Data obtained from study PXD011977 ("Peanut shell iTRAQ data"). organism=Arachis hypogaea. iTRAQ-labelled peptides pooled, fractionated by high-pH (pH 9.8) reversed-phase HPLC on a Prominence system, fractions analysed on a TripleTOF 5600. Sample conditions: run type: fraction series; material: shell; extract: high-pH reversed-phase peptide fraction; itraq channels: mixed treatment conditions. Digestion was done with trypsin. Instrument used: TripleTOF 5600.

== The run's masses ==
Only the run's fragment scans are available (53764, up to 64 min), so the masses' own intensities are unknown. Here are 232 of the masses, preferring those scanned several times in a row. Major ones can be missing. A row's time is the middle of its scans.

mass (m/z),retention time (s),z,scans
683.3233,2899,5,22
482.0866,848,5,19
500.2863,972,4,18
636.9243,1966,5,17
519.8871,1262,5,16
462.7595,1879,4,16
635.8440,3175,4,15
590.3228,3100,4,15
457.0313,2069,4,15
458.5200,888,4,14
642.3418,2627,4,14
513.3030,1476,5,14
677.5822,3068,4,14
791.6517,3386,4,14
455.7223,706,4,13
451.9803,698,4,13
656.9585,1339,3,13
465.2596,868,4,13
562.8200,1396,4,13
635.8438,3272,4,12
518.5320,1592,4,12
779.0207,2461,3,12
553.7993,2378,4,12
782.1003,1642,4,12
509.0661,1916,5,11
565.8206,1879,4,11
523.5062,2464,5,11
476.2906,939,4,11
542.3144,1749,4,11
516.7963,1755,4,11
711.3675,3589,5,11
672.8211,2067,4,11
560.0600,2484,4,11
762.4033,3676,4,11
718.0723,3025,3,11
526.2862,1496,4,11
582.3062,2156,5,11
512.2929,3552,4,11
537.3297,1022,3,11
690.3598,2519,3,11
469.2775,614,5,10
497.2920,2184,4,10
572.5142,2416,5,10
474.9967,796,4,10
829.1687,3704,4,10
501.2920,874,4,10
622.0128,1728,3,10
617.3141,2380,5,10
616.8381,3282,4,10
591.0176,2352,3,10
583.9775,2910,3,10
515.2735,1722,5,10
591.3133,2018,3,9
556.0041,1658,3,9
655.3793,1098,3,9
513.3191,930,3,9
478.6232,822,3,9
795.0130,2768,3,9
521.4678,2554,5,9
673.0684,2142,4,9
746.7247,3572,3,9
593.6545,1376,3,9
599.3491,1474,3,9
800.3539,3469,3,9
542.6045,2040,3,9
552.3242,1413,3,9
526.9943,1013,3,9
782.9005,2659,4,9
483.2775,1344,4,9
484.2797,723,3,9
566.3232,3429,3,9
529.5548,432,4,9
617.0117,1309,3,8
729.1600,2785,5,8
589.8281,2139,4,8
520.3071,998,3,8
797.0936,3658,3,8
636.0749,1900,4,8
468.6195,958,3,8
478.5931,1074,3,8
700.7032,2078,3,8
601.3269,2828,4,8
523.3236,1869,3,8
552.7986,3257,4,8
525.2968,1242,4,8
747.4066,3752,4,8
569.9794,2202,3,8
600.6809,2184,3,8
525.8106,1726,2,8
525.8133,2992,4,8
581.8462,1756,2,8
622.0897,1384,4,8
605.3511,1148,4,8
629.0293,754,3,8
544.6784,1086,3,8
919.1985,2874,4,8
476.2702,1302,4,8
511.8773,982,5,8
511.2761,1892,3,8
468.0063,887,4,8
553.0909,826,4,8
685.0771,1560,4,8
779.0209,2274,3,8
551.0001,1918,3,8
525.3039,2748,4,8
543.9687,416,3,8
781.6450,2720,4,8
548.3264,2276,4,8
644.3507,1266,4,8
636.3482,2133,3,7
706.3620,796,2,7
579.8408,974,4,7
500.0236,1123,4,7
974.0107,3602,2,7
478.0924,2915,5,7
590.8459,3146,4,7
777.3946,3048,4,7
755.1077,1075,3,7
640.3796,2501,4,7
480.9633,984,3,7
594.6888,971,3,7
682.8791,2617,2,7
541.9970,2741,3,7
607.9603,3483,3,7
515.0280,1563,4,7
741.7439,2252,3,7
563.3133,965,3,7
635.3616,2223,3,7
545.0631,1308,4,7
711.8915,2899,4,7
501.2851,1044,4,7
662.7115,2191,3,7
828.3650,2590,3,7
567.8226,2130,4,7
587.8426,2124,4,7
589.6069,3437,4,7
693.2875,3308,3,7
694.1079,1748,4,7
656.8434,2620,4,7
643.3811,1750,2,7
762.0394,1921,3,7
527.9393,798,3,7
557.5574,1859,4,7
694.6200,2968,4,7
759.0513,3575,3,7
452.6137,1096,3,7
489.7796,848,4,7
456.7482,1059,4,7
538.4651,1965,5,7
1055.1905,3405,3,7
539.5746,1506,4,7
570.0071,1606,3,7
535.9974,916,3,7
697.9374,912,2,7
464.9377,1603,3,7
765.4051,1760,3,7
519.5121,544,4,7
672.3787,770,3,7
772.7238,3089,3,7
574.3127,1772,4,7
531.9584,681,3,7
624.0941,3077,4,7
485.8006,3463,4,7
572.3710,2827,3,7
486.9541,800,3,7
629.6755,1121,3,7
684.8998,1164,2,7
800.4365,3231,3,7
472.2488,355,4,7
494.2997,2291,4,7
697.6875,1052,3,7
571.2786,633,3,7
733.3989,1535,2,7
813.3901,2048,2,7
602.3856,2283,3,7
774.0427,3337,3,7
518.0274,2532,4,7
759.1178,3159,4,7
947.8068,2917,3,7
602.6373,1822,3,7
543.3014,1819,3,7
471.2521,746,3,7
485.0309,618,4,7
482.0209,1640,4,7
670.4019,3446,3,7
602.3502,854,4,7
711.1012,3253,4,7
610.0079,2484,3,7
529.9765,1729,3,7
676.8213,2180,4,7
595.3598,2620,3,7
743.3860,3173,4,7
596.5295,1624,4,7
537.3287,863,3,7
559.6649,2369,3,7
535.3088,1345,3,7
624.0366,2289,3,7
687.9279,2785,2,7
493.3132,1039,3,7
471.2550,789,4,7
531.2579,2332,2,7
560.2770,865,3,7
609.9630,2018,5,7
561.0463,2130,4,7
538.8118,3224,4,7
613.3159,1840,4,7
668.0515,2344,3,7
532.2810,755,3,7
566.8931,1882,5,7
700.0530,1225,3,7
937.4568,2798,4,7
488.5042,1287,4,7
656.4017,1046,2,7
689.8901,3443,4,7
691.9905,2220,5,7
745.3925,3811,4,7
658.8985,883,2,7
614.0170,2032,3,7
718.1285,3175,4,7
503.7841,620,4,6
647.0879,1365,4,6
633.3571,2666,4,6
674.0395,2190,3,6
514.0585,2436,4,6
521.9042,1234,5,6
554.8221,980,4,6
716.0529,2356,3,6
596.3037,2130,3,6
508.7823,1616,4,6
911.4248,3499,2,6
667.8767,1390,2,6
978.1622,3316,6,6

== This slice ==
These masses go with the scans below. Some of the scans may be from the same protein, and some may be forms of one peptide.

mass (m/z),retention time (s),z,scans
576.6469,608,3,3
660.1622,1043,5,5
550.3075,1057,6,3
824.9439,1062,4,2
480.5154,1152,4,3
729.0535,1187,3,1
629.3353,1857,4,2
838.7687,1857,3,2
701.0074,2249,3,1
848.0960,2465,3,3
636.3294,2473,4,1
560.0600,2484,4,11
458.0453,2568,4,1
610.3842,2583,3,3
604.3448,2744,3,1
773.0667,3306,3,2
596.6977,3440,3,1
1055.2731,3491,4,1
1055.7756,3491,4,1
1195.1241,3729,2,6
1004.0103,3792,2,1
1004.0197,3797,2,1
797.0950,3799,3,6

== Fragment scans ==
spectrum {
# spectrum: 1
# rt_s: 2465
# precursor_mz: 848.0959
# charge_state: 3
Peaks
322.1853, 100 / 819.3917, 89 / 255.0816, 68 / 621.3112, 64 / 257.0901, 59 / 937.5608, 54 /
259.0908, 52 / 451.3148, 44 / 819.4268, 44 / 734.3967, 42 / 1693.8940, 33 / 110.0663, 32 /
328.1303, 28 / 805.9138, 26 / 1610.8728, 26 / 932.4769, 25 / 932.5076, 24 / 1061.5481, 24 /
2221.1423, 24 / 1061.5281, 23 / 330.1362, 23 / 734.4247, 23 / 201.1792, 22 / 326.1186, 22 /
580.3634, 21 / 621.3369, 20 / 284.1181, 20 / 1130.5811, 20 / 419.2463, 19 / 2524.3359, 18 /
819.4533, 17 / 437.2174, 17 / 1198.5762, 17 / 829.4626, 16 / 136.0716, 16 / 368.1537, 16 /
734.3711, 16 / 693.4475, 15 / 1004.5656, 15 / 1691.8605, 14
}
First choice: [iTRAQ8plex]-NSDILPEGLTHELPVADDFR (0.90)
Source protein: Ubiquitin-like modifier-activating enzyme 5 (Ahy_B09g094609, A0A444XBY6)
Interpreted peaks:
  322.1853 y2
  368.1537 int. THE
  419.2463 b1
  437.2174 y3
  621.3112 b3
  734.3967 b4
  805.9138 b12(2+)
  819.3917 y7
  829.4626 b5-H2O
  932.4769 y8
  1061.5281 y9
  1130.5811 b8
  1198.5762 y10
  2221.1423 b18

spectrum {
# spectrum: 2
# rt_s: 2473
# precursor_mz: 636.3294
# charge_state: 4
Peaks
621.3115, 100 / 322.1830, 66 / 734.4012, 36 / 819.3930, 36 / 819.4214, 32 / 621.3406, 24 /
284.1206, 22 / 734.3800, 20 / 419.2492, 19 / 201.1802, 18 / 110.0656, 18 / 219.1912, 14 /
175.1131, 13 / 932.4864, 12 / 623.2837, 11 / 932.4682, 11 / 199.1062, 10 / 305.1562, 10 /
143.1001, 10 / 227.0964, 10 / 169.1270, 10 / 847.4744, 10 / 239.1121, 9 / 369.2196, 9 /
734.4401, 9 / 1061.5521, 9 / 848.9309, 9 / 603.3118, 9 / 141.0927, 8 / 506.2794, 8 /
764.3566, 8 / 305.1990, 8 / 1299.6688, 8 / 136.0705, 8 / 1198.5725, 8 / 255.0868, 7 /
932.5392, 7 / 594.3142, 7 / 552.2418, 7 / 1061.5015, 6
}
The same neutral mass as scan 1, in a different charge state and at about the same time. The peaks in common include scan 1's b1, b3, b4, y2, y7, y8 and y10.
First choice: [iTRAQ8plex]-NSDILPEGLTHELPVADDFR (0.99)
Source protein: Ubiquitin-like modifier-activating enzyme 5 (Ahy_B09g094609, A0A444XBY6)
Interpreted peaks:
  239.1121 int. TH
  284.1206 int. PEG
  305.1562 y2-NH3
  322.1830 y2
  419.2492 b1
  506.2794 b2
  552.2418 y4
  603.3118 b3-H2O
  621.3115 b3
  623.2837 y5
  734.4012 b4
  819.3930 y7
  847.4744 b5
  932.4864 y8
  1061.5015 y9
  1198.5725 y10

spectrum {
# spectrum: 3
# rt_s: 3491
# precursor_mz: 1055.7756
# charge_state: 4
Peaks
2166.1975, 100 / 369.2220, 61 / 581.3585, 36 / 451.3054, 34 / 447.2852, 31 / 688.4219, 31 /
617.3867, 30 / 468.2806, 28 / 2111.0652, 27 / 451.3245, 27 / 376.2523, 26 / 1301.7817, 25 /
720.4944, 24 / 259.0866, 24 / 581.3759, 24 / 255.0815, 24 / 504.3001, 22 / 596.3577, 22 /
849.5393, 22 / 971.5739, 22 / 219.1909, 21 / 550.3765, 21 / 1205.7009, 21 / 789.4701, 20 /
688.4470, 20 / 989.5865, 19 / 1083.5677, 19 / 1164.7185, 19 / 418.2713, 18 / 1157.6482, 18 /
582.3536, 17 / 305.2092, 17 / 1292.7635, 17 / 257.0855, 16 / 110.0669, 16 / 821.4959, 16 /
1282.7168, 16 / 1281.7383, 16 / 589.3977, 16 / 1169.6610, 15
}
First choice: [iTRAQ8plex]-AAGIATSLTDSGQQWDFPN[Deamidated]GWAPLQHMLAEGLVK[iTRAQ8plex] at M+1 (0.55); else [iTRAQ8plex]-AAGIATSLTDSGQQ[Deamidated]WDFPN[Deamidated]GWAPLQHMLAEGLVK[iTRAQ8plex] (0.10); else [iTRAQ8plex]-AAGIATSLTDSGQ[Deamidated]QWDFPN[Deamidated]GWAPLQHMLAEGLVK[iTRAQ8plex] (0.10)
Source protein: Trehalase (Ahy_A04g017367, A0A445DAU2), if the peptide is right
Interpreted peaks for the leading candidate:
  305.2092 whole tag
  376.2523 b1
  447.2852 b2
  451.3245 y1
  504.3001 b3
  550.3765 y2
  589.3977 a4
  617.3867 b4
  688.4219 b5
  720.4944 y4
  789.4701 b6
  849.5393 y5
  971.5739 b8-H2O
  989.5865 b8
  1083.5677 y17(2+)
  1164.7185 y8
  2166.1975 y17

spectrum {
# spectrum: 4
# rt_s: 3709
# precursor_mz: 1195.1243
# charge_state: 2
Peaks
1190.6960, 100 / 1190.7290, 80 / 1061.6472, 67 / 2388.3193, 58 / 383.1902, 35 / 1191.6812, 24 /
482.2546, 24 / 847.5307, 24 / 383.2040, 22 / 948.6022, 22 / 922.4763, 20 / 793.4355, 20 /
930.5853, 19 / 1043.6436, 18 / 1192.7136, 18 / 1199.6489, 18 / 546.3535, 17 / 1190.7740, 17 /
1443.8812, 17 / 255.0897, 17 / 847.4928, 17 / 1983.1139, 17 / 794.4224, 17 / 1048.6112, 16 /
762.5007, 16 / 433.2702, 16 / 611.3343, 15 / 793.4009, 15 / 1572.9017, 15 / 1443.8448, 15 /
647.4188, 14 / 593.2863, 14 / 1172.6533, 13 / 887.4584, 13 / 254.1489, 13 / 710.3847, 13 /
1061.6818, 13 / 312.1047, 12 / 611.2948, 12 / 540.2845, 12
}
First choice: [iTRAQ8plex]-QITSITIEPGVEVEVTIADA (0.90)
Source protein: Small ribosomal subunit protein uS10 domain-containing protein (Ahy_A06g026680, A0A445CL90)
Interpreted peaks:
  254.1489 int. PGV
  383.1902 int. EPGV
  433.2702 b1
  546.3535 b2
  847.5307 b5
  1043.6436 b7-H2O
  1061.6472 b7
  1190.6960 b8
  1443.8448 b11
  1572.9017 b12
  1983.1139 b16-H2O

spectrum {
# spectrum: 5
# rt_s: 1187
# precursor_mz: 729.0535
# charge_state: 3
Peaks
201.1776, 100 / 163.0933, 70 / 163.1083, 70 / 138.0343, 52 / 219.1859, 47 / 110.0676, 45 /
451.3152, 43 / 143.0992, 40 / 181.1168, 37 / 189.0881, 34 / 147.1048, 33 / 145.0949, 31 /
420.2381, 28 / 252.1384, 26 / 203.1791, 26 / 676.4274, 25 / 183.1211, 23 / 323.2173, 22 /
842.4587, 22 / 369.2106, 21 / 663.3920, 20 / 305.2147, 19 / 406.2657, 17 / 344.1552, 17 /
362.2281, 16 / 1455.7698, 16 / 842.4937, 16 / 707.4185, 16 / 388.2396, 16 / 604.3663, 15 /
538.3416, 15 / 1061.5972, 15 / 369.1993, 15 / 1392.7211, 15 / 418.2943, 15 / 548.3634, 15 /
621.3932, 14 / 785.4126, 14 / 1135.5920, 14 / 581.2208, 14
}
First choice: [iTRAQ8plex]-DRVRQM[Oxidation]SLTDDPK[iTRAQ8plex] (0.30)
Source protein: Aminotransferase-like plant mobile domain-containing protein (Ahy_A07g031760, A0A445C4Z7), if the peptide is right
Interpreted peaks:
  305.2147 whole tag
  420.2381 b1
  451.3152 y1
  548.3634 y2
  663.3920 y3
  1061.5972 y7-H2O

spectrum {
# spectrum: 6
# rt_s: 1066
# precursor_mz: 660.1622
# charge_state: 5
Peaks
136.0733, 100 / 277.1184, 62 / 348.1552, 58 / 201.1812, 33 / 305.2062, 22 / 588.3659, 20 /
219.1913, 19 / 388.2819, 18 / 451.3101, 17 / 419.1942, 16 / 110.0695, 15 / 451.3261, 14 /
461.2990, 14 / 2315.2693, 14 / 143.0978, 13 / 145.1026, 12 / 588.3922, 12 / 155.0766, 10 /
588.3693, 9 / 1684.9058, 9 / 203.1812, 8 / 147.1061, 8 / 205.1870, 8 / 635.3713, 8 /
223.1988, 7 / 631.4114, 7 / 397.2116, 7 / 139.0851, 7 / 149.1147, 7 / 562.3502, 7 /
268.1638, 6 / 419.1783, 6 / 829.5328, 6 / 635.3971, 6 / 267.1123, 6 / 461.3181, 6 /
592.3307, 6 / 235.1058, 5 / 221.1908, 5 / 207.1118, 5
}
First choice: [Acetyl]-AYAAMK[iTRAQ8plex]PTK[iTRAQ8plex]PGLEESQDQIHK[iTRAQ8plex] (0.90)
Source protein: Small ribosomal subunit protein uS10 domain-containing protein (Ahy_A06g026680, A0A445CL90)
Interpreted peaks:
  110.0695 immonium H
  136.0733 immonium Y
  268.1638 int. PGL
  277.1184 b2
  348.1552 b3
  397.2116 int. PGLE
  419.1942 b4
  451.3261 y1
  588.3693 y2
  631.4114 int. K[iTRAQ8plex]PT
  829.5328 y4
  1684.9058 y12
  2315.2693 y15

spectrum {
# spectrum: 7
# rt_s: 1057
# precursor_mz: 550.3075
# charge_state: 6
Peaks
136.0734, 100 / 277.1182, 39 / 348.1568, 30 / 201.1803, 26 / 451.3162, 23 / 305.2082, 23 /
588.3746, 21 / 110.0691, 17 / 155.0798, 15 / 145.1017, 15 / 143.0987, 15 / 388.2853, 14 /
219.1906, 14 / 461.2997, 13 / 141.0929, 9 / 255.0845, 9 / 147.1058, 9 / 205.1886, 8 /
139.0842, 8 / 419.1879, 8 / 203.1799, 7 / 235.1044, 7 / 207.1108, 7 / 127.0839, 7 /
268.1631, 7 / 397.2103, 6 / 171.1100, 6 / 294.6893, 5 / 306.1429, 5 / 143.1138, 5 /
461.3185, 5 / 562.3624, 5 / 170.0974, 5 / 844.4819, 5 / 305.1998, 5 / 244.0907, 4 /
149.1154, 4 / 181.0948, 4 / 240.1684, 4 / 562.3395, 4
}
Same neutral mass as scan 6, in a different charge state and at about the same time. Recurring here: that scan's b2, b3, b4, y1 and y2.
First choice: [Acetyl]-AYAAMK[iTRAQ8plex]PTK[iTRAQ8plex]PGLEESQDQIHK[iTRAQ8plex] (0.90)
Source protein: Small ribosomal subunit protein uS10 domain-containing protein (Ahy_A06g026680, A0A445CL90)
Interpreted peaks:
  110.0691 immonium H
  136.0734 immonium Y
  155.0798 int. PG
  207.1108 int. YA-CO
  235.1044 int. YA
  244.0907 int. QD
  268.1631 int. PGL
  277.1182 b2
  294.6893 y2(2+)
  306.1429 int. YAA
  348.1568 b3
  419.1879 b4
  451.3162 y1
  588.3746 y2

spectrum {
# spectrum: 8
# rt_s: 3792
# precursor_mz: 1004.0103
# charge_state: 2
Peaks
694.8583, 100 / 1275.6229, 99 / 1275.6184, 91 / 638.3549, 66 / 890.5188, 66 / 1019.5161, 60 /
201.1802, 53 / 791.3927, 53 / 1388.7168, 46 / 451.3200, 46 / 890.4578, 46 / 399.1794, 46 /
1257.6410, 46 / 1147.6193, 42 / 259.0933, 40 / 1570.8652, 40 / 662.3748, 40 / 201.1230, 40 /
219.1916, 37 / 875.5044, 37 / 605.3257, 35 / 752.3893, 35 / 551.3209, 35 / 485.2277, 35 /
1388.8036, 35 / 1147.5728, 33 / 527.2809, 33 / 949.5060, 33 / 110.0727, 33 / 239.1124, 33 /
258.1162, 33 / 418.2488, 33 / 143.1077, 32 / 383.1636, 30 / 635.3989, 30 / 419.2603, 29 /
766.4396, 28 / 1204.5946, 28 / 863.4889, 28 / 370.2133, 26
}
First choice: [iTRAQ8plex]-NWGEVEQQLLSLISS (0.98)
Source protein: Uncharacterized protein (Ahy_A01g001769, A0A445EPE7)
Interpreted peaks:
  419.2603 b1
  605.3257 b2
  791.3927 b4
  890.4578 b5
  1019.5161 b6
  1147.5728 b7
  1257.6410 b8-H2O
  1275.6229 b8
  1388.7168 b9

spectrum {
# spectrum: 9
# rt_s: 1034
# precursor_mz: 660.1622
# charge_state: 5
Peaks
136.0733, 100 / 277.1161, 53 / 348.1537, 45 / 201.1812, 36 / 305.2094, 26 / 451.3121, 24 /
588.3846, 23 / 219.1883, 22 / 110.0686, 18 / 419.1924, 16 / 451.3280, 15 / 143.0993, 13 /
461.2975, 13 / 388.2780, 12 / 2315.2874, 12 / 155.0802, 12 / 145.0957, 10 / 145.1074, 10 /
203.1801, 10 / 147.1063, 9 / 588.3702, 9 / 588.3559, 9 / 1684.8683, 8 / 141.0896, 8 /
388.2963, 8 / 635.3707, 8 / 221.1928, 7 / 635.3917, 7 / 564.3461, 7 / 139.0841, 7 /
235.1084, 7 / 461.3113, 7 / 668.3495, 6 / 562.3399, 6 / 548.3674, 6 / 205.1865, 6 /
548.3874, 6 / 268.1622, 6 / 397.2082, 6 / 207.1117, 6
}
The same precursor as scan 6. Recurring here: that scan's b2, b3, b4, y2 and y15.
First choice: [Acetyl]-AYAAMK[iTRAQ8plex]PTK[iTRAQ8plex]PGLEESQDQIHK[iTRAQ8plex] (0.90)
Source protein: Small ribosomal subunit protein uS10 domain-containing protein (Ahy_A06g026680, A0A445CL90)
Interpreted peaks:
  110.0686 immonium H
  136.0733 immonium Y
  155.0802 int. PG
  268.1622 int. PGL
  277.1161 b2
  305.2094 whole tag
  348.1537 b3
  397.2082 int. PGLE
  419.1924 b4
  451.3121 y1
  564.3461 int. MK[iTRAQ8plex]
  588.3702 y2
  1684.8683 y12
  2315.2874 y15

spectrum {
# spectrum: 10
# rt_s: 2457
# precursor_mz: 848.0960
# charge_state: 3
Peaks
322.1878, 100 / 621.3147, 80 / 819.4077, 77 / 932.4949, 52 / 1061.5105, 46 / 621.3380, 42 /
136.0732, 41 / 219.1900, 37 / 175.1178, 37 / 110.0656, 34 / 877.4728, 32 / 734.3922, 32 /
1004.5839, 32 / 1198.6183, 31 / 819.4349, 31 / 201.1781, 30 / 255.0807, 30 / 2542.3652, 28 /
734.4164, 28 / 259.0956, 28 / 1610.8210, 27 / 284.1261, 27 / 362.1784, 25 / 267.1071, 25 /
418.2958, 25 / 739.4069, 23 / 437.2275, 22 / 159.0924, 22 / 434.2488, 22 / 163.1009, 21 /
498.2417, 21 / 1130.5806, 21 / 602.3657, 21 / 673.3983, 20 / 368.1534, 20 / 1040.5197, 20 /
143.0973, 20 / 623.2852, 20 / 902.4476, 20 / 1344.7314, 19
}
The same precursor as scan 1 and at about the same time. The peaks in common include that scan's b3, b4, b8, y2, y7, y8 and y9.
First choice: [iTRAQ8plex]-NSDILPEGLTHELPVADDFR (0.99)
Source protein: Ubiquitin-like modifier-activating enzyme 5 (Ahy_B09g094609, A0A444XBY6)
Interpreted peaks:
  175.1178 y1
  284.1261 int. PEG
  322.1878 y2
  368.1534 int. THE
  621.3147 b3
  623.2852 y5
  734.3922 b4
  819.4077 y7
  932.4949 y8
  1061.5105 y9
  1130.5806 b8
  1344.7314 b10
  1610.8210 b12

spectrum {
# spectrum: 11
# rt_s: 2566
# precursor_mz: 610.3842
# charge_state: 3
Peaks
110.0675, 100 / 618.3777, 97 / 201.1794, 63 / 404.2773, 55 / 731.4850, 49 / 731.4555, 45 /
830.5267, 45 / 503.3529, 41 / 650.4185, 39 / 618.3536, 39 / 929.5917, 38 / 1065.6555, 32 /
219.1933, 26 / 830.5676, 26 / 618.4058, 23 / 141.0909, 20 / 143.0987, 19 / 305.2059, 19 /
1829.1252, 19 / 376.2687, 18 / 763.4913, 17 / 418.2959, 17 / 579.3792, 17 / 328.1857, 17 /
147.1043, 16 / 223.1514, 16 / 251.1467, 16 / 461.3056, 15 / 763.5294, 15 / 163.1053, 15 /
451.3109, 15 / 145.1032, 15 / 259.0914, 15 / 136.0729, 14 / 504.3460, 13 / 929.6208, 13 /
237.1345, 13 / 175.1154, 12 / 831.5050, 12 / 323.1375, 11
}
First choice: [iTRAQ8plex]-VVDLVVHIAK[iTRAQ8plex]Q (0.99)
Source protein: Glyceraldehyde-3-phosphate dehydrogenase (Ahy_B08g088981, A0A444XWG6)
Interpreted peaks:
  328.1857 int. VDL
  404.2773 b1
  503.3529 b2
  579.3792 y2
  618.3777 b3
  650.4185 y3
  731.4555 b4
  763.4913 y4
  830.5267 b5
  929.5917 b6

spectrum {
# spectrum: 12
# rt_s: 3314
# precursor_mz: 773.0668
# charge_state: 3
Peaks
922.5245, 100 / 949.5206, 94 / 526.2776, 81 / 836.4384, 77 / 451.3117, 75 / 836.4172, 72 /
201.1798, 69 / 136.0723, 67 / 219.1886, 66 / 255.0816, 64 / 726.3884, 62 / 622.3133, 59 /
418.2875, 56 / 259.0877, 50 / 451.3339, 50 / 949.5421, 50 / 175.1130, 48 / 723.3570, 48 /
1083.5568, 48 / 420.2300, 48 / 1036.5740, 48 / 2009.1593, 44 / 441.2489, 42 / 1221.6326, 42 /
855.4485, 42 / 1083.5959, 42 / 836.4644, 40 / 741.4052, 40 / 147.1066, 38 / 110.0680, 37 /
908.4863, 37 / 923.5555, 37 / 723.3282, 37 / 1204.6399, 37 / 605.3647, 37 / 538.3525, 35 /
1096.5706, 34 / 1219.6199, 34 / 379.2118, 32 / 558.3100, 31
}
First choice: [iTRAQ8plex]-DSN[Deamidated]TLLFGQNPVTVFGFR (0.98)
Source protein: a variant or close relative of Glyceraldehyde-3-phosphate dehydrogenase (Ahy_B08g088981, A0A444XWG6)
Interpreted peaks:
  379.2118 y3
  526.2776 y4
  622.3133 b3
  723.3570 b4
  726.3884 y6
  741.4052 y13(2+)
  836.4384 b5
  922.5245 y8
  949.5206 b6
  1036.5740 y9
  1096.5706 b7
  1204.6399 y11-NH3
  1221.6326 y11

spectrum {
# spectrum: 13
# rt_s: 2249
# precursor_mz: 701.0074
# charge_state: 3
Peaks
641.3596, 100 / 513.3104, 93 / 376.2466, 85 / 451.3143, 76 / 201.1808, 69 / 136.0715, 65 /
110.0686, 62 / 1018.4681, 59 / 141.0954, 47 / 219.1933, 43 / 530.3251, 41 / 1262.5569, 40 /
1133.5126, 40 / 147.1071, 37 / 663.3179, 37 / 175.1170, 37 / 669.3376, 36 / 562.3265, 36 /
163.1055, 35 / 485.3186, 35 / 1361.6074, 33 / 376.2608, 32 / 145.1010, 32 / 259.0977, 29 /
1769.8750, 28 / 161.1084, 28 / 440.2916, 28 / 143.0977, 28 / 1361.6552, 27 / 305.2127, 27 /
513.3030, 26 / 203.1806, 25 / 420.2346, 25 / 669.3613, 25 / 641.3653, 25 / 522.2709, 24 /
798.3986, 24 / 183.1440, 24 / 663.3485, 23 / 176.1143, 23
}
First choice: [iTRAQ8plex]-AHQVVEDGYEFFAER (0.99)
Source protein: Serine/threonine-protein phosphatase (Ahy_B07g087797, A0A444YCZ5)
Interpreted peaks:
  110.0686 immonium H
  175.1170 y1
  305.2127 whole tag
  376.2466 b1
  485.3186 a2
  513.3104 b2
  522.2709 y4
  641.3653 b3
  669.3376 y5
  1018.4681 y8
  1262.5569 y10
  1361.6074 y11

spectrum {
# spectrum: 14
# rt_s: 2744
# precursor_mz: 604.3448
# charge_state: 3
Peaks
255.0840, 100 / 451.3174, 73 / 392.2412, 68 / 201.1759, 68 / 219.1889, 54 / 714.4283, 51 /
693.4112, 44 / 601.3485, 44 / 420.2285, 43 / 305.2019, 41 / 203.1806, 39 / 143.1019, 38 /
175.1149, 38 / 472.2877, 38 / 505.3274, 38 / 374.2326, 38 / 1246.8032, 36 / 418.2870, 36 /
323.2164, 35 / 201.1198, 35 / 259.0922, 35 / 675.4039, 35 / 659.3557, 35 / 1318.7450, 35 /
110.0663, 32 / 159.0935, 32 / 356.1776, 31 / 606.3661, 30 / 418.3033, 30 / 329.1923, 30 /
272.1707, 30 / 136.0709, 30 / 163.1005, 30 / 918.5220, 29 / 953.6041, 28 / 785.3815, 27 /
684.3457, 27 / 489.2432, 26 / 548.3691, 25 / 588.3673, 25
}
First choice: [iTRAQ8plex]-SITSLSGFLEVTPR (0.99)
Source protein: F-box domain-containing protein (Ahy_A06g029549, A0A445CTQ5)
Interpreted peaks:
  272.1707 y2
  392.2412 b1
  472.2877 y4
  505.3274 b2
  588.3673 b3-H2O
  606.3661 b3
  675.4039 b4-H2O
  693.4112 b4
  714.4283 y6
  918.5220 y8

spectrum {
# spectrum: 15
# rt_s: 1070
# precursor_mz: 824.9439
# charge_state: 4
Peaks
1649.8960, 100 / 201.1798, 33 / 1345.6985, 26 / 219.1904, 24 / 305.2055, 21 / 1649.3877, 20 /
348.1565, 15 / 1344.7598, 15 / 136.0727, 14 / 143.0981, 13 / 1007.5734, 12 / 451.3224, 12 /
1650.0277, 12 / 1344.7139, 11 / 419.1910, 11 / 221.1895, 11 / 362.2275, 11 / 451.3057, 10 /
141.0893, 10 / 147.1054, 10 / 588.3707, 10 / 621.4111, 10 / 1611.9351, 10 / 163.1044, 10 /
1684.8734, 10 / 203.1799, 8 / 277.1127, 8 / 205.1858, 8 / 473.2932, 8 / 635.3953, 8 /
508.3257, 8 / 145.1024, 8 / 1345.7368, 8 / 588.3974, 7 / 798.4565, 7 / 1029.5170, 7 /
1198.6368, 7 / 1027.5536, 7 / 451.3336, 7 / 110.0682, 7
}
The same neutral mass as scan 6, at another charge and at about the same time. Shared peaks include that scan's b3, b4, y1, y2 and y12.
First choice: [Acetyl]-AYAAMK[iTRAQ8plex]PTK[iTRAQ8plex]PGLEESQDQIHK[iTRAQ8plex] (0.90)
Source protein: Small ribosomal subunit protein uS10 domain-containing protein (Ahy_A06g026680, A0A445CL90)
Interpreted peaks:
  348.1565 b3
  419.1910 b4
  451.3224 y1
  588.3707 y2
  798.4565 b9-NH3(2+)
  1007.5734 y19(3+)
  1684.8734 y12

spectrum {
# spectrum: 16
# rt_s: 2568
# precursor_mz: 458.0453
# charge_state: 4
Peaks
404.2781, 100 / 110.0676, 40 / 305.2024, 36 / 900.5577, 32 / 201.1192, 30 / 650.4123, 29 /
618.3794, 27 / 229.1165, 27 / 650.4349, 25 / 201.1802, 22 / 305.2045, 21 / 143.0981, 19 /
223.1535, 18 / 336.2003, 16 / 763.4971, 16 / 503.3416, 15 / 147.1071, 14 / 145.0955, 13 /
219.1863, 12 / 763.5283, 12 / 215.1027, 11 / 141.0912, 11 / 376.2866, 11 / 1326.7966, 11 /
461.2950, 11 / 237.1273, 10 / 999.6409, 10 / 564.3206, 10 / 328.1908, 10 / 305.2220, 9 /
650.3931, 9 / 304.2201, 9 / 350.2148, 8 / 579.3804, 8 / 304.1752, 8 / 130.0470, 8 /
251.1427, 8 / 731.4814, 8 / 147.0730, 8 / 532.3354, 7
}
Same neutral mass as scan 11, in a different charge state and at about the same time. The peaks in common include that scan's b1, b2, b3, y2, y3 and y4.
First choice: [iTRAQ8plex]-VVDLVVHIAK[iTRAQ8plex]Q (0.99)
Source protein: Glyceraldehyde-3-phosphate dehydrogenase (Ahy_B08g088981, A0A444XWG6)
Interpreted peaks:
  336.2003 int. VVH
  376.2866 a1
  404.2781 b1
  503.3416 b2
  579.3804 y2
  618.3794 b3
  650.4123 y3
  763.4971 y4
  900.5577 y5
  999.6409 y6
  1326.7966 y9

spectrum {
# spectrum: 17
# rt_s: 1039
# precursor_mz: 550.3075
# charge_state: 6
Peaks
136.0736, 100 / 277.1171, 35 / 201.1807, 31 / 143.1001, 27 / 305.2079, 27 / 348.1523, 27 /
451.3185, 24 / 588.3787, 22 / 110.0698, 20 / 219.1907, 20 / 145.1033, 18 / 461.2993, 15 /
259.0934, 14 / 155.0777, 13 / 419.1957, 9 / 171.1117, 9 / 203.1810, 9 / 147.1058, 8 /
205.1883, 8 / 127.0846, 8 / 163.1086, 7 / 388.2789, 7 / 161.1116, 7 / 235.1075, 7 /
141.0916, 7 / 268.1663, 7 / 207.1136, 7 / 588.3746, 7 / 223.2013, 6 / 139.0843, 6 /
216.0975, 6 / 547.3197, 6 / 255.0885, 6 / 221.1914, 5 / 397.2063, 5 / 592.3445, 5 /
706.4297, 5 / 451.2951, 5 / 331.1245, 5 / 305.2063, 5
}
Same precursor as scan 7 and at about the same time. The peaks in common include scan 7's b2, b3, b4, y1 and y2.
First choice: [Acetyl]-AYAAMK[iTRAQ8plex]PTK[iTRAQ8plex]PGLEESQDQIHK[iTRAQ8plex] (0.90)
Source protein: Small ribosomal subunit protein uS10 domain-containing protein (Ahy_A06g026680, A0A445CL90)
Interpreted peaks:
  110.0698 immonium H
  136.0736 immonium Y
  171.1117 int. GL
  207.1136 int. YA-CO
  216.0975 int. SQ
  235.1075 int. YA
  259.0934 int. EE
  268.1663 int. PGL
  277.1171 b2
  331.1245 int. SQD
  348.1523 b3
  397.2063 int. PGLE
  419.1957 b4
  451.3185 y1
  588.3787 y2

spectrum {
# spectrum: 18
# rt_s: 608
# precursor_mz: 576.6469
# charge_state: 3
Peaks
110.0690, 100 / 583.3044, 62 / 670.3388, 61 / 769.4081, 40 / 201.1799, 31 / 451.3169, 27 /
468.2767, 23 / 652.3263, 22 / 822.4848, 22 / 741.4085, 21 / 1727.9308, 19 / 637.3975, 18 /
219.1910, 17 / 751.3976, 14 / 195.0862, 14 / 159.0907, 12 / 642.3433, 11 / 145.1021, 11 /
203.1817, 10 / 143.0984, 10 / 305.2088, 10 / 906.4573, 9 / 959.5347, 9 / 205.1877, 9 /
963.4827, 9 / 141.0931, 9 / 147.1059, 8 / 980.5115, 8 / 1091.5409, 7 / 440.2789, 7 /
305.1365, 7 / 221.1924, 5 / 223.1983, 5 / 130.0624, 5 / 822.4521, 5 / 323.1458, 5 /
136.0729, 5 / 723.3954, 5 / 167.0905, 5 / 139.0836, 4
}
First choice: [iTRAQ8plex]-YDSVHGQWK[iTRAQ8plex] (0.99)
Source protein: Glyceraldehyde-3-phosphate dehydrogenase (Ahy_B08g088981, A0A444XWG6)
Interpreted peaks:
  110.0690 immonium H
  136.0729 immonium Y
  159.0907 immonium W
  195.0862 int. HG
  323.1458 int. HGQ
  440.2789 a1
  451.3169 y1
  468.2767 b1
  583.3044 b2
  637.3975 y2
  642.3433 a3
  652.3263 b3-H2O
  670.3388 b3
  741.4085 a4
  751.3976 b4-H2O
  769.4081 b4
  822.4848 y4
  906.4573 b5
  959.5347 y5
  963.4827 b6
  1091.5409 b7
  1727.9308 parent

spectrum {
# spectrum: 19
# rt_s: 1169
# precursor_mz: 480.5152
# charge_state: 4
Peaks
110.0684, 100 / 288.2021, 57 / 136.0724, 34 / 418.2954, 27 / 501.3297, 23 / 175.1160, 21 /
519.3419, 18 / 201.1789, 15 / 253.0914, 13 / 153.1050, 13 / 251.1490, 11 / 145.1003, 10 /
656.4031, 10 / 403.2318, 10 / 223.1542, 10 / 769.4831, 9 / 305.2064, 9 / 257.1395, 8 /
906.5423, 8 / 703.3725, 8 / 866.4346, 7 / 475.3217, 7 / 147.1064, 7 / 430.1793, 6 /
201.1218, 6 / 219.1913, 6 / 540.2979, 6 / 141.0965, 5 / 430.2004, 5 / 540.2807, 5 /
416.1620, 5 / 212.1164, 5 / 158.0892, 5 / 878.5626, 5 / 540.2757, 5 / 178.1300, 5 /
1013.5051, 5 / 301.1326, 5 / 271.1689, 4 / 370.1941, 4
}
First choice: [iTRAQ8plex]-LTHLHFYYHDIR (0.99)
Source protein: Dirigent protein (Ahy_A08g040585, A0A445BZN7)
Interpreted peaks:
  175.1160 y1
  223.1542 int. HL-CO
  251.1490 int. HL
  253.0914 int. HD
  288.2021 y2
  403.2318 y3
  418.2954 b1
  501.3297 b2-H2O
  519.3419 b2
  540.2807 y4
  656.4031 b3
  769.4831 b4
  906.5423 b5

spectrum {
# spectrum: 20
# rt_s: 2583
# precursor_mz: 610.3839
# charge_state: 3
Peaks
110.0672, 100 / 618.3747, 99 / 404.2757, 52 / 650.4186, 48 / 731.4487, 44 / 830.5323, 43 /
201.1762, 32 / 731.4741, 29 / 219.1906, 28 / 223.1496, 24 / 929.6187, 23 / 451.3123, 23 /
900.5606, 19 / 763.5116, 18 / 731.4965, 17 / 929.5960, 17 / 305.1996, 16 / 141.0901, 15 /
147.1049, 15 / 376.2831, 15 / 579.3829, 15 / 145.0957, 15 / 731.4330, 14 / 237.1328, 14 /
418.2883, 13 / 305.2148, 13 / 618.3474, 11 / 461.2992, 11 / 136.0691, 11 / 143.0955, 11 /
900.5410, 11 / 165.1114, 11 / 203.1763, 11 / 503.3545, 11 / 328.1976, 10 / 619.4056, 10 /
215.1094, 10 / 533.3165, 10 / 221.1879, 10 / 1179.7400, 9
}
Same precursor as scan 11 and at about the same time. Recurring here: that scan's b1, b2, b3, b4, b5, b6, y2 and y3.
First choice: [iTRAQ8plex]-VVDLVVHIAK[iTRAQ8plex]Q (0.99)
Source protein: Glyceraldehyde-3-phosphate dehydrogenase (Ahy_B08g088981, A0A444XWG6)
Interpreted peaks:
  305.2148 whole tag
  376.2831 a1
  404.2757 b1
  503.3545 b2
  579.3829 y2
  618.3747 b3
  650.4186 y3
  731.4487 b4
  763.5116 y4
  830.5323 b5
  900.5606 y5
  929.5960 b6
  1179.7400 b8

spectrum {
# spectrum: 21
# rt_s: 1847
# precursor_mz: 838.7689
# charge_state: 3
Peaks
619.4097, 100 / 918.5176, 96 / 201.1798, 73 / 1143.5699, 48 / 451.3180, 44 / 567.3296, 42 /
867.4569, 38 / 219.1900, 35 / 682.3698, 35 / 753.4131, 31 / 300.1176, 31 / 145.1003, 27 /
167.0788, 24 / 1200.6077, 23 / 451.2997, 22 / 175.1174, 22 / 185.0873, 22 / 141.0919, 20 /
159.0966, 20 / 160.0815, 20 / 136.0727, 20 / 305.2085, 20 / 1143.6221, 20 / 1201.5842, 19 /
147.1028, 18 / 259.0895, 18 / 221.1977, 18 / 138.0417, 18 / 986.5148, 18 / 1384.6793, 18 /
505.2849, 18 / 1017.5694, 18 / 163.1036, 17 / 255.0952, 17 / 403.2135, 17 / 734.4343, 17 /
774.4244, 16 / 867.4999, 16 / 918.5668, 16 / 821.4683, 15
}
First choice: [iTRAQ8plex]-YVDANFEGPSLVPSDPAK[iTRAQ8plex] (0.99)
Source protein: glutathione transferase (Ahy_B02g059269, A0A445AGE9)
Interpreted peaks:
  300.1176 int. PSD
  451.3180 y1
  619.4097 y3
  682.3698 b3
  734.4343 y4
  753.4131 b4
  821.4683 y5
  867.4569 b5
  918.5176 y6
  1017.5694 y7
  1143.5699 b7
  1200.6077 b8
  1384.6793 b10

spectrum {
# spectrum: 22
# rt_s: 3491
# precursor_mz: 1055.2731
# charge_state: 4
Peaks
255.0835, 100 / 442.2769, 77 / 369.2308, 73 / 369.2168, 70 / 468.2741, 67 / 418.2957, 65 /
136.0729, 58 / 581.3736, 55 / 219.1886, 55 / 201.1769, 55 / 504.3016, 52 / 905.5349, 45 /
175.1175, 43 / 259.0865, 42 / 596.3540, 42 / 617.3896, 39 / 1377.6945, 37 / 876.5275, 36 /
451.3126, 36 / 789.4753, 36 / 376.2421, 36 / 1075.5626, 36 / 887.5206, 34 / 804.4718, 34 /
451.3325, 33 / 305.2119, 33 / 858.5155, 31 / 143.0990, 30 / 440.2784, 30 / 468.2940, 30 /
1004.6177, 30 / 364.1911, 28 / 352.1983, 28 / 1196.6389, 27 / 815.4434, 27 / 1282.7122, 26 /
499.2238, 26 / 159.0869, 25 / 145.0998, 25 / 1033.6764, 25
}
First choice: [iTRAQ8plex]-AAGIATSLTDSGQQWDFPNGWAPLQHMLAEGLVK[iTRAQ8plex] (0.60)
Source protein: Trehalase (Ahy_A04g017367, A0A445DAU2), if the peptide is right
Interpreted peaks:
  305.2119 whole tag
  451.3126 y1
  504.3016 b3
  617.3896 b4
  789.4753 b6
  858.5155 b7-H2O
  1033.6764 y7

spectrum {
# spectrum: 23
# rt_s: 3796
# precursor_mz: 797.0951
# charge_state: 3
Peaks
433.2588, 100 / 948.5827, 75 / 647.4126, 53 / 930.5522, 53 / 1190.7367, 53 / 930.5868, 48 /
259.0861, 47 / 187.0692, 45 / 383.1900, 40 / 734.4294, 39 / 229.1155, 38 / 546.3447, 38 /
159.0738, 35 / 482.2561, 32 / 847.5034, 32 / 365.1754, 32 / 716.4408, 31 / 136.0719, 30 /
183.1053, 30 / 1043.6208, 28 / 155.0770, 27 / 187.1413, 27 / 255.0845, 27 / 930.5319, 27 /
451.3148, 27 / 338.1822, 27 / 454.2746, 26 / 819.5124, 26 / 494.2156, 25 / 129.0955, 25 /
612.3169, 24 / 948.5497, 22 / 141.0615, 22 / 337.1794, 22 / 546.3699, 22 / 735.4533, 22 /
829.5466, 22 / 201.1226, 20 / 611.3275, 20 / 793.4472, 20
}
First choice: [iTRAQ8plex]-QITSITIEPGVEVEVTIADA (0.90)
Source protein: Small ribosomal subunit protein uS10 domain-containing protein (Ahy_A06g026680, A0A445CL90)
Interpreted peaks:
  187.0692 y2-H2O
  383.1900 int. EPGV
  482.2561 int. PGVEV
  546.3447 b2
  647.4126 b3
  734.4294 b4
  819.5124 a5
  847.5034 b5
  930.5522 b6-H2O
  948.5827 b6
  1043.6208 b7-H2O

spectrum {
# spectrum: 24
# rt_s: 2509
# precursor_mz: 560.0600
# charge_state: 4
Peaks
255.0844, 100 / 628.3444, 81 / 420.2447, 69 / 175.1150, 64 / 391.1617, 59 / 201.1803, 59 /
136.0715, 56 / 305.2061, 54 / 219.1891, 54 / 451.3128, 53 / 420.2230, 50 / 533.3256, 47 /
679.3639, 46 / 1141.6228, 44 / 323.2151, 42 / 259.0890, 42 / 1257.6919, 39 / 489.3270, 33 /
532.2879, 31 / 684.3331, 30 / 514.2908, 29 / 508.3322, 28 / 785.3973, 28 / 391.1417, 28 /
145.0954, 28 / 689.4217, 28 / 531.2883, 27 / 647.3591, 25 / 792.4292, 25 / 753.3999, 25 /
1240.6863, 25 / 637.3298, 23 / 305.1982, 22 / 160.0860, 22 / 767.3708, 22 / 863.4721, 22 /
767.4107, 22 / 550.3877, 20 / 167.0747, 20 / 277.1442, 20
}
First choice: unassigned

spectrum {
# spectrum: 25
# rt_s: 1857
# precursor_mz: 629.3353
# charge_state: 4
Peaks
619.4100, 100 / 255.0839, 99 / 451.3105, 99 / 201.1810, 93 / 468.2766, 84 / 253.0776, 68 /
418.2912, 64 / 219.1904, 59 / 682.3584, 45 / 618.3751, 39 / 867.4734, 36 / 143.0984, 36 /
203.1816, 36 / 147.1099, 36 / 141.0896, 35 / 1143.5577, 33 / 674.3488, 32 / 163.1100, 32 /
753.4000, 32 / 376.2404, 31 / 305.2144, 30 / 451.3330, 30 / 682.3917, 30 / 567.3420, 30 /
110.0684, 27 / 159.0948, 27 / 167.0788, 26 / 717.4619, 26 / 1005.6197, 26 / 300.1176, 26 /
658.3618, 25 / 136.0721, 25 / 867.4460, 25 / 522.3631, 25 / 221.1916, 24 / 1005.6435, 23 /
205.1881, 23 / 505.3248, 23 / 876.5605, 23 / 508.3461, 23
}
The same neutral mass as scan 21, at another charge and at about the same time. Recurring here: scan 21's b3, b4, b5, b7, y1 and y3.
First choice: [iTRAQ8plex]-YVDANFEGPSLVPSDPAK[iTRAQ8plex] (0.99)
Source protein: glutathione transferase (Ahy_B02g059269, A0A445AGE9)
Interpreted peaks:
  300.1176 int. PSD
  451.3105 y1
  468.2766 b1
  505.3248 y2-NH3
  522.3631 y2
  567.3420 b2
  619.4100 y3
  682.3584 b3
  753.4000 b4
  867.4460 b5
  1143.5577 b7

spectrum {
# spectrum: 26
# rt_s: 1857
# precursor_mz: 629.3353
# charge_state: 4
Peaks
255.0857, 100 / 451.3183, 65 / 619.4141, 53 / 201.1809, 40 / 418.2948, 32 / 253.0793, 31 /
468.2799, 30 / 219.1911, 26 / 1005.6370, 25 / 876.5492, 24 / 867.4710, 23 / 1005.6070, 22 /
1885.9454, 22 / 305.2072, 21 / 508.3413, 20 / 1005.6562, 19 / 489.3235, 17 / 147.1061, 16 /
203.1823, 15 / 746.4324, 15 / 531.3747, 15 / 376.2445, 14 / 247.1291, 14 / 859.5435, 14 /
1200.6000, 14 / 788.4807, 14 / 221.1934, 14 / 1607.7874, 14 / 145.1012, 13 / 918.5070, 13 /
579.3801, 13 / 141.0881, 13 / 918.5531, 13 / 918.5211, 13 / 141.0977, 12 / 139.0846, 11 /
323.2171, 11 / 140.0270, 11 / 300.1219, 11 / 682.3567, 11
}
The same precursor as scan 25 and at about the same time. Shared peaks include that scan's b1, y1 and y3.
First choice: [iTRAQ8plex]-YVDANFEGPSLVPSDPAK[iTRAQ8plex] (0.90)
Source protein: glutathione transferase (Ahy_B02g059269, A0A445AGE9)
Interpreted peaks:
  451.3183 y1
  468.2799 b1
  619.4141 y3
  867.4710 b5
  918.5211 y6
  1200.6000 b8

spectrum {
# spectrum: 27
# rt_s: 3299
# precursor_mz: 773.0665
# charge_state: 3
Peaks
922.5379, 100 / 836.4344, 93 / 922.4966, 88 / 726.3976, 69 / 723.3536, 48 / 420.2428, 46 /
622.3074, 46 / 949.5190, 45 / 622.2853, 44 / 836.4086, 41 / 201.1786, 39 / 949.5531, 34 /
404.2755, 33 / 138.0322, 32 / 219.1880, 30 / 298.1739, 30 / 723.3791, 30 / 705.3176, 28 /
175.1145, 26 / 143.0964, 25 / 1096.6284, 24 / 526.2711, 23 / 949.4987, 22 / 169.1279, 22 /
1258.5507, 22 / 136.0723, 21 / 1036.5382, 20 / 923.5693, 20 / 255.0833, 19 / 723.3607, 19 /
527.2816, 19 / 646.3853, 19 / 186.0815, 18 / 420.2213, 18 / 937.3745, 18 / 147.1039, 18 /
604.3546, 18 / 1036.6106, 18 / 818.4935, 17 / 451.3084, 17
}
The same precursor as scan 12 and at about the same time. The peaks in common include scan 12's b3, b4, b5, b6, y4 and y6.
First choice: [iTRAQ8plex]-DSN[Deamidated]TLLFGQNPVTVFGFR (0.98)
Source protein: a variant or close relative of Glyceraldehyde-3-phosphate dehydrogenase (Ahy_B08g088981, A0A444XWG6)
Interpreted peaks:
  420.2428 b1
  526.2711 y4
  622.3074 b3
  723.3536 b4
  726.3976 y6
  836.4344 b5
  922.4966 y8
  949.4987 y17(2+)
  949.5190 b6
  1036.5382 y9

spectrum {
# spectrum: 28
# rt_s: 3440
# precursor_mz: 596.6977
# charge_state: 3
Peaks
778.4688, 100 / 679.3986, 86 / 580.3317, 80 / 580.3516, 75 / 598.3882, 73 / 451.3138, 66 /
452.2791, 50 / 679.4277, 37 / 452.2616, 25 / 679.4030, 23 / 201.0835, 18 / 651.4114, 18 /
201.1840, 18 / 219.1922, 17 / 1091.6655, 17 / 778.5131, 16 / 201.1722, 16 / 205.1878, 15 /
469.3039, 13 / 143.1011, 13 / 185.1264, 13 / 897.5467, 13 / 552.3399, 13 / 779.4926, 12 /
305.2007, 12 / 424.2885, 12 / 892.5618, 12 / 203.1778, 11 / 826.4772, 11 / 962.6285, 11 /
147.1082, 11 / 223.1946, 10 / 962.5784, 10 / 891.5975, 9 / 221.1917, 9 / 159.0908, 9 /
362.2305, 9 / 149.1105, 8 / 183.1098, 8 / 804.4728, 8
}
First choice: [iTRAQ8plex]-FQVVLAEVFK[iTRAQ8plex] (0.99)
Source protein: glutathione transferase (Ahy_B02g059269, A0A445AGE9)
Interpreted peaks:
  185.1264 int. LA
  201.0835 int. AE
  424.2885 a1
  451.3138 y1
  452.2791 b1
  552.3399 a2
  580.3317 b2
  598.3882 y2
  651.4114 a3
  679.4030 b3
  778.4688 b4
  826.4772 y4
  897.5467 y5
  962.5784 b6
  1091.6655 y7-H2O

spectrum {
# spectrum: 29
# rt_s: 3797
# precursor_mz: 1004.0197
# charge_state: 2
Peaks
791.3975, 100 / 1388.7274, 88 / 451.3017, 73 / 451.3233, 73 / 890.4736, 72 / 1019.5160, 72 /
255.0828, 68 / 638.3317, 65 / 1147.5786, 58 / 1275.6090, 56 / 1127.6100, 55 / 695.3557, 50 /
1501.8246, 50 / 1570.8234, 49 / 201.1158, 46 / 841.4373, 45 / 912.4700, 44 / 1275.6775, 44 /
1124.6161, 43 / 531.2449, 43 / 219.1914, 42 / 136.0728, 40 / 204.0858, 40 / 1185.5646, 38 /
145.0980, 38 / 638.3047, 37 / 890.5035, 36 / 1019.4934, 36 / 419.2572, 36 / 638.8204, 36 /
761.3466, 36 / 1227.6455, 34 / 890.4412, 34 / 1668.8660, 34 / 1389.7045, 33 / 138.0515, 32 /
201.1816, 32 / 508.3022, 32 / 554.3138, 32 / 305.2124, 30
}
The same precursor as scan 8 and at about the same time. Shared peaks include that scan's b1, b4, b5, b6, b7, b8 and b9.
First choice: [iTRAQ8plex]-NWGEVEQQLLSLISS (0.98)
Source protein: Uncharacterized protein (Ahy_A01g001769, A0A445EPE7)
Interpreted peaks:
  305.2124 whole tag
  419.2572 b1
  791.3975 b4
  890.4736 b5
  1019.5160 b6
  1147.5786 b7
  1275.6090 b8
  1388.7274 b9
  1501.8246 b10
  1570.8234 b11-H2O

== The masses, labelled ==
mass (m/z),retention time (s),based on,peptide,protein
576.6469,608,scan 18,[iTRAQ8plex]-YDSVHGQWK[iTRAQ8plex],Glyceraldehyde-3-phosphate dehydrogenase (A0A444XWG6)
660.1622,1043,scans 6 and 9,[Acetyl]-AYAAMK[iTRAQ8plex]PTK[iTRAQ8plex]PGLEESQDQIHK[iTRAQ8plex],Small ribosomal subunit protein uS10 domain-containing protein (A0A445CL90)
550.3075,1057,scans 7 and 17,[Acetyl]-AYAAMK[iTRAQ8plex]PTK[iTRAQ8plex]PGLEESQDQIHK[iTRAQ8plex],Small ribosomal subunit protein uS10 domain-containing protein (A0A445CL90)
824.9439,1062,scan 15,[Acetyl]-AYAAMK[iTRAQ8plex]PTK[iTRAQ8plex]PGLEESQDQIHK[iTRAQ8plex],Small ribosomal subunit protein uS10 domain-containing protein (A0A445CL90)
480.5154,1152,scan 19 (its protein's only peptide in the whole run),[iTRAQ8plex]-LTHLHFYYHDIR,Dirigent protein (A0A445BZN7) (rests on one peptide)
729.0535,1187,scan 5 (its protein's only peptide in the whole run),[iTRAQ8plex]-DRVRQM[Oxidation]SLTDDPK[iTRAQ8plex] (only a guess),"Aminotransferase-like plant mobile domain-containing protein (A0A445C4Z7), if the peptide is right (rests on one peptide)"
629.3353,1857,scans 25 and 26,[iTRAQ8plex]-YVDANFEGPSLVPSDPAK[iTRAQ8plex],glutathione transferase (A0A445AGE9)
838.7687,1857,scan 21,[iTRAQ8plex]-YVDANFEGPSLVPSDPAK[iTRAQ8plex],glutathione transferase (A0A445AGE9)
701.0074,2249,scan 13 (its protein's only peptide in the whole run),[iTRAQ8plex]-AHQVVEDGYEFFAER,Serine/threonine-protein phosphatase (A0A444YCZ5) (rests on one peptide)
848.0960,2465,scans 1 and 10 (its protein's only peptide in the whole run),[iTRAQ8plex]-NSDILPEGLTHELPVADDFR,Ubiquitin-like modifier-activating enzyme 5 (A0A444XBY6) (rests on one peptide)
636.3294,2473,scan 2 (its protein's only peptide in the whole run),[iTRAQ8plex]-NSDILPEGLTHELPVADDFR,Ubiquitin-like modifier-activating enzyme 5 (A0A444XBY6) (rests on one peptide)
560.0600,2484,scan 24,unassigned,-
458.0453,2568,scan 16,[iTRAQ8plex]-VVDLVVHIAK[iTRAQ8plex]Q,Glyceraldehyde-3-phosphate dehydrogenase (A0A444XWG6)
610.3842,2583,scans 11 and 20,[iTRAQ8plex]-VVDLVVHIAK[iTRAQ8plex]Q,Glyceraldehyde-3-phosphate dehydrogenase (A0A444XWG6)
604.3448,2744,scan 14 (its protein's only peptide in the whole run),[iTRAQ8plex]-SITSLSGFLEVTPR,F-box domain-containing protein (A0A445CTQ5) (rests on one peptide)
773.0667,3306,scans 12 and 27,[iTRAQ8plex]-DSN[Deamidated]TLLFGQNPVTVFGFR,a variant or close relative of Glyceraldehyde-3-phosphate dehydrogenase (A0A444XWG6)
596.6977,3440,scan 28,[iTRAQ8plex]-FQVVLAEVFK[iTRAQ8plex],glutathione transferase (A0A445AGE9)
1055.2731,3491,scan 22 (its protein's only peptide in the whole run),[iTRAQ8plex]-AAGIATSLTDSGQQWDFPNGWAPLQHMLAEGLVK[iTRAQ8plex] (uncertain),"Trehalase (A0A445DAU2), if the peptide is right (rests on one peptide)"
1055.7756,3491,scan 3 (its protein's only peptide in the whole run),[iTRAQ8plex]-AAGIATSLTDSGQQWDFPN[Deamidated]GWAPLQHMLAEGLVK[iTRAQ8plex] at M+1 (uncertain),"Trehalase (A0A445DAU2), if the peptide is right (rests on one peptide)"
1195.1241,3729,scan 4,[iTRAQ8plex]-QITSITIEPGVEVEVTIADA,Small ribosomal subunit protein uS10 domain-containing protein (A0A445CL90)
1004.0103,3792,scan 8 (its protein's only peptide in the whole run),[iTRAQ8plex]-NWGEVEQQLLSLISS,Uncharacterized protein (A0A445EPE7) (rests on one peptide)
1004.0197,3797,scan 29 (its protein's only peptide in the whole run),[iTRAQ8plex]-NWGEVEQQLLSLISS,Uncharacterized protein (A0A445EPE7) (rests on one peptide)
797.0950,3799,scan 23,[iTRAQ8plex]-QITSITIEPGVEVEVTIADA,Small ribosomal subunit protein uS10 domain-containing protein (A0A445CL90)

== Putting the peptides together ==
- Scans 4, 6, 7, 9, 15, 17 and 23: 2 peptides of Small ribosomal subunit protein uS10 domain-containing protein (Ahy_A06g026680, A0A445CL90). These scans cover residues 2-22 and 103-122 of its 122 residues.
- Scans 11, 12, 16, 18, 20 and 27: 3 peptides of Glyceraldehyde-3-phosphate dehydrogenase (Ahy_B08g088981, A0A444XWG6) or of its close relatives.
- Scans 21, 25, 26 and 28: 2 peptides of glutathione transferase (Ahy_B02g059269, A0A445AGE9). These scans cover residues 98-115 and 183-192 of its 241 residues.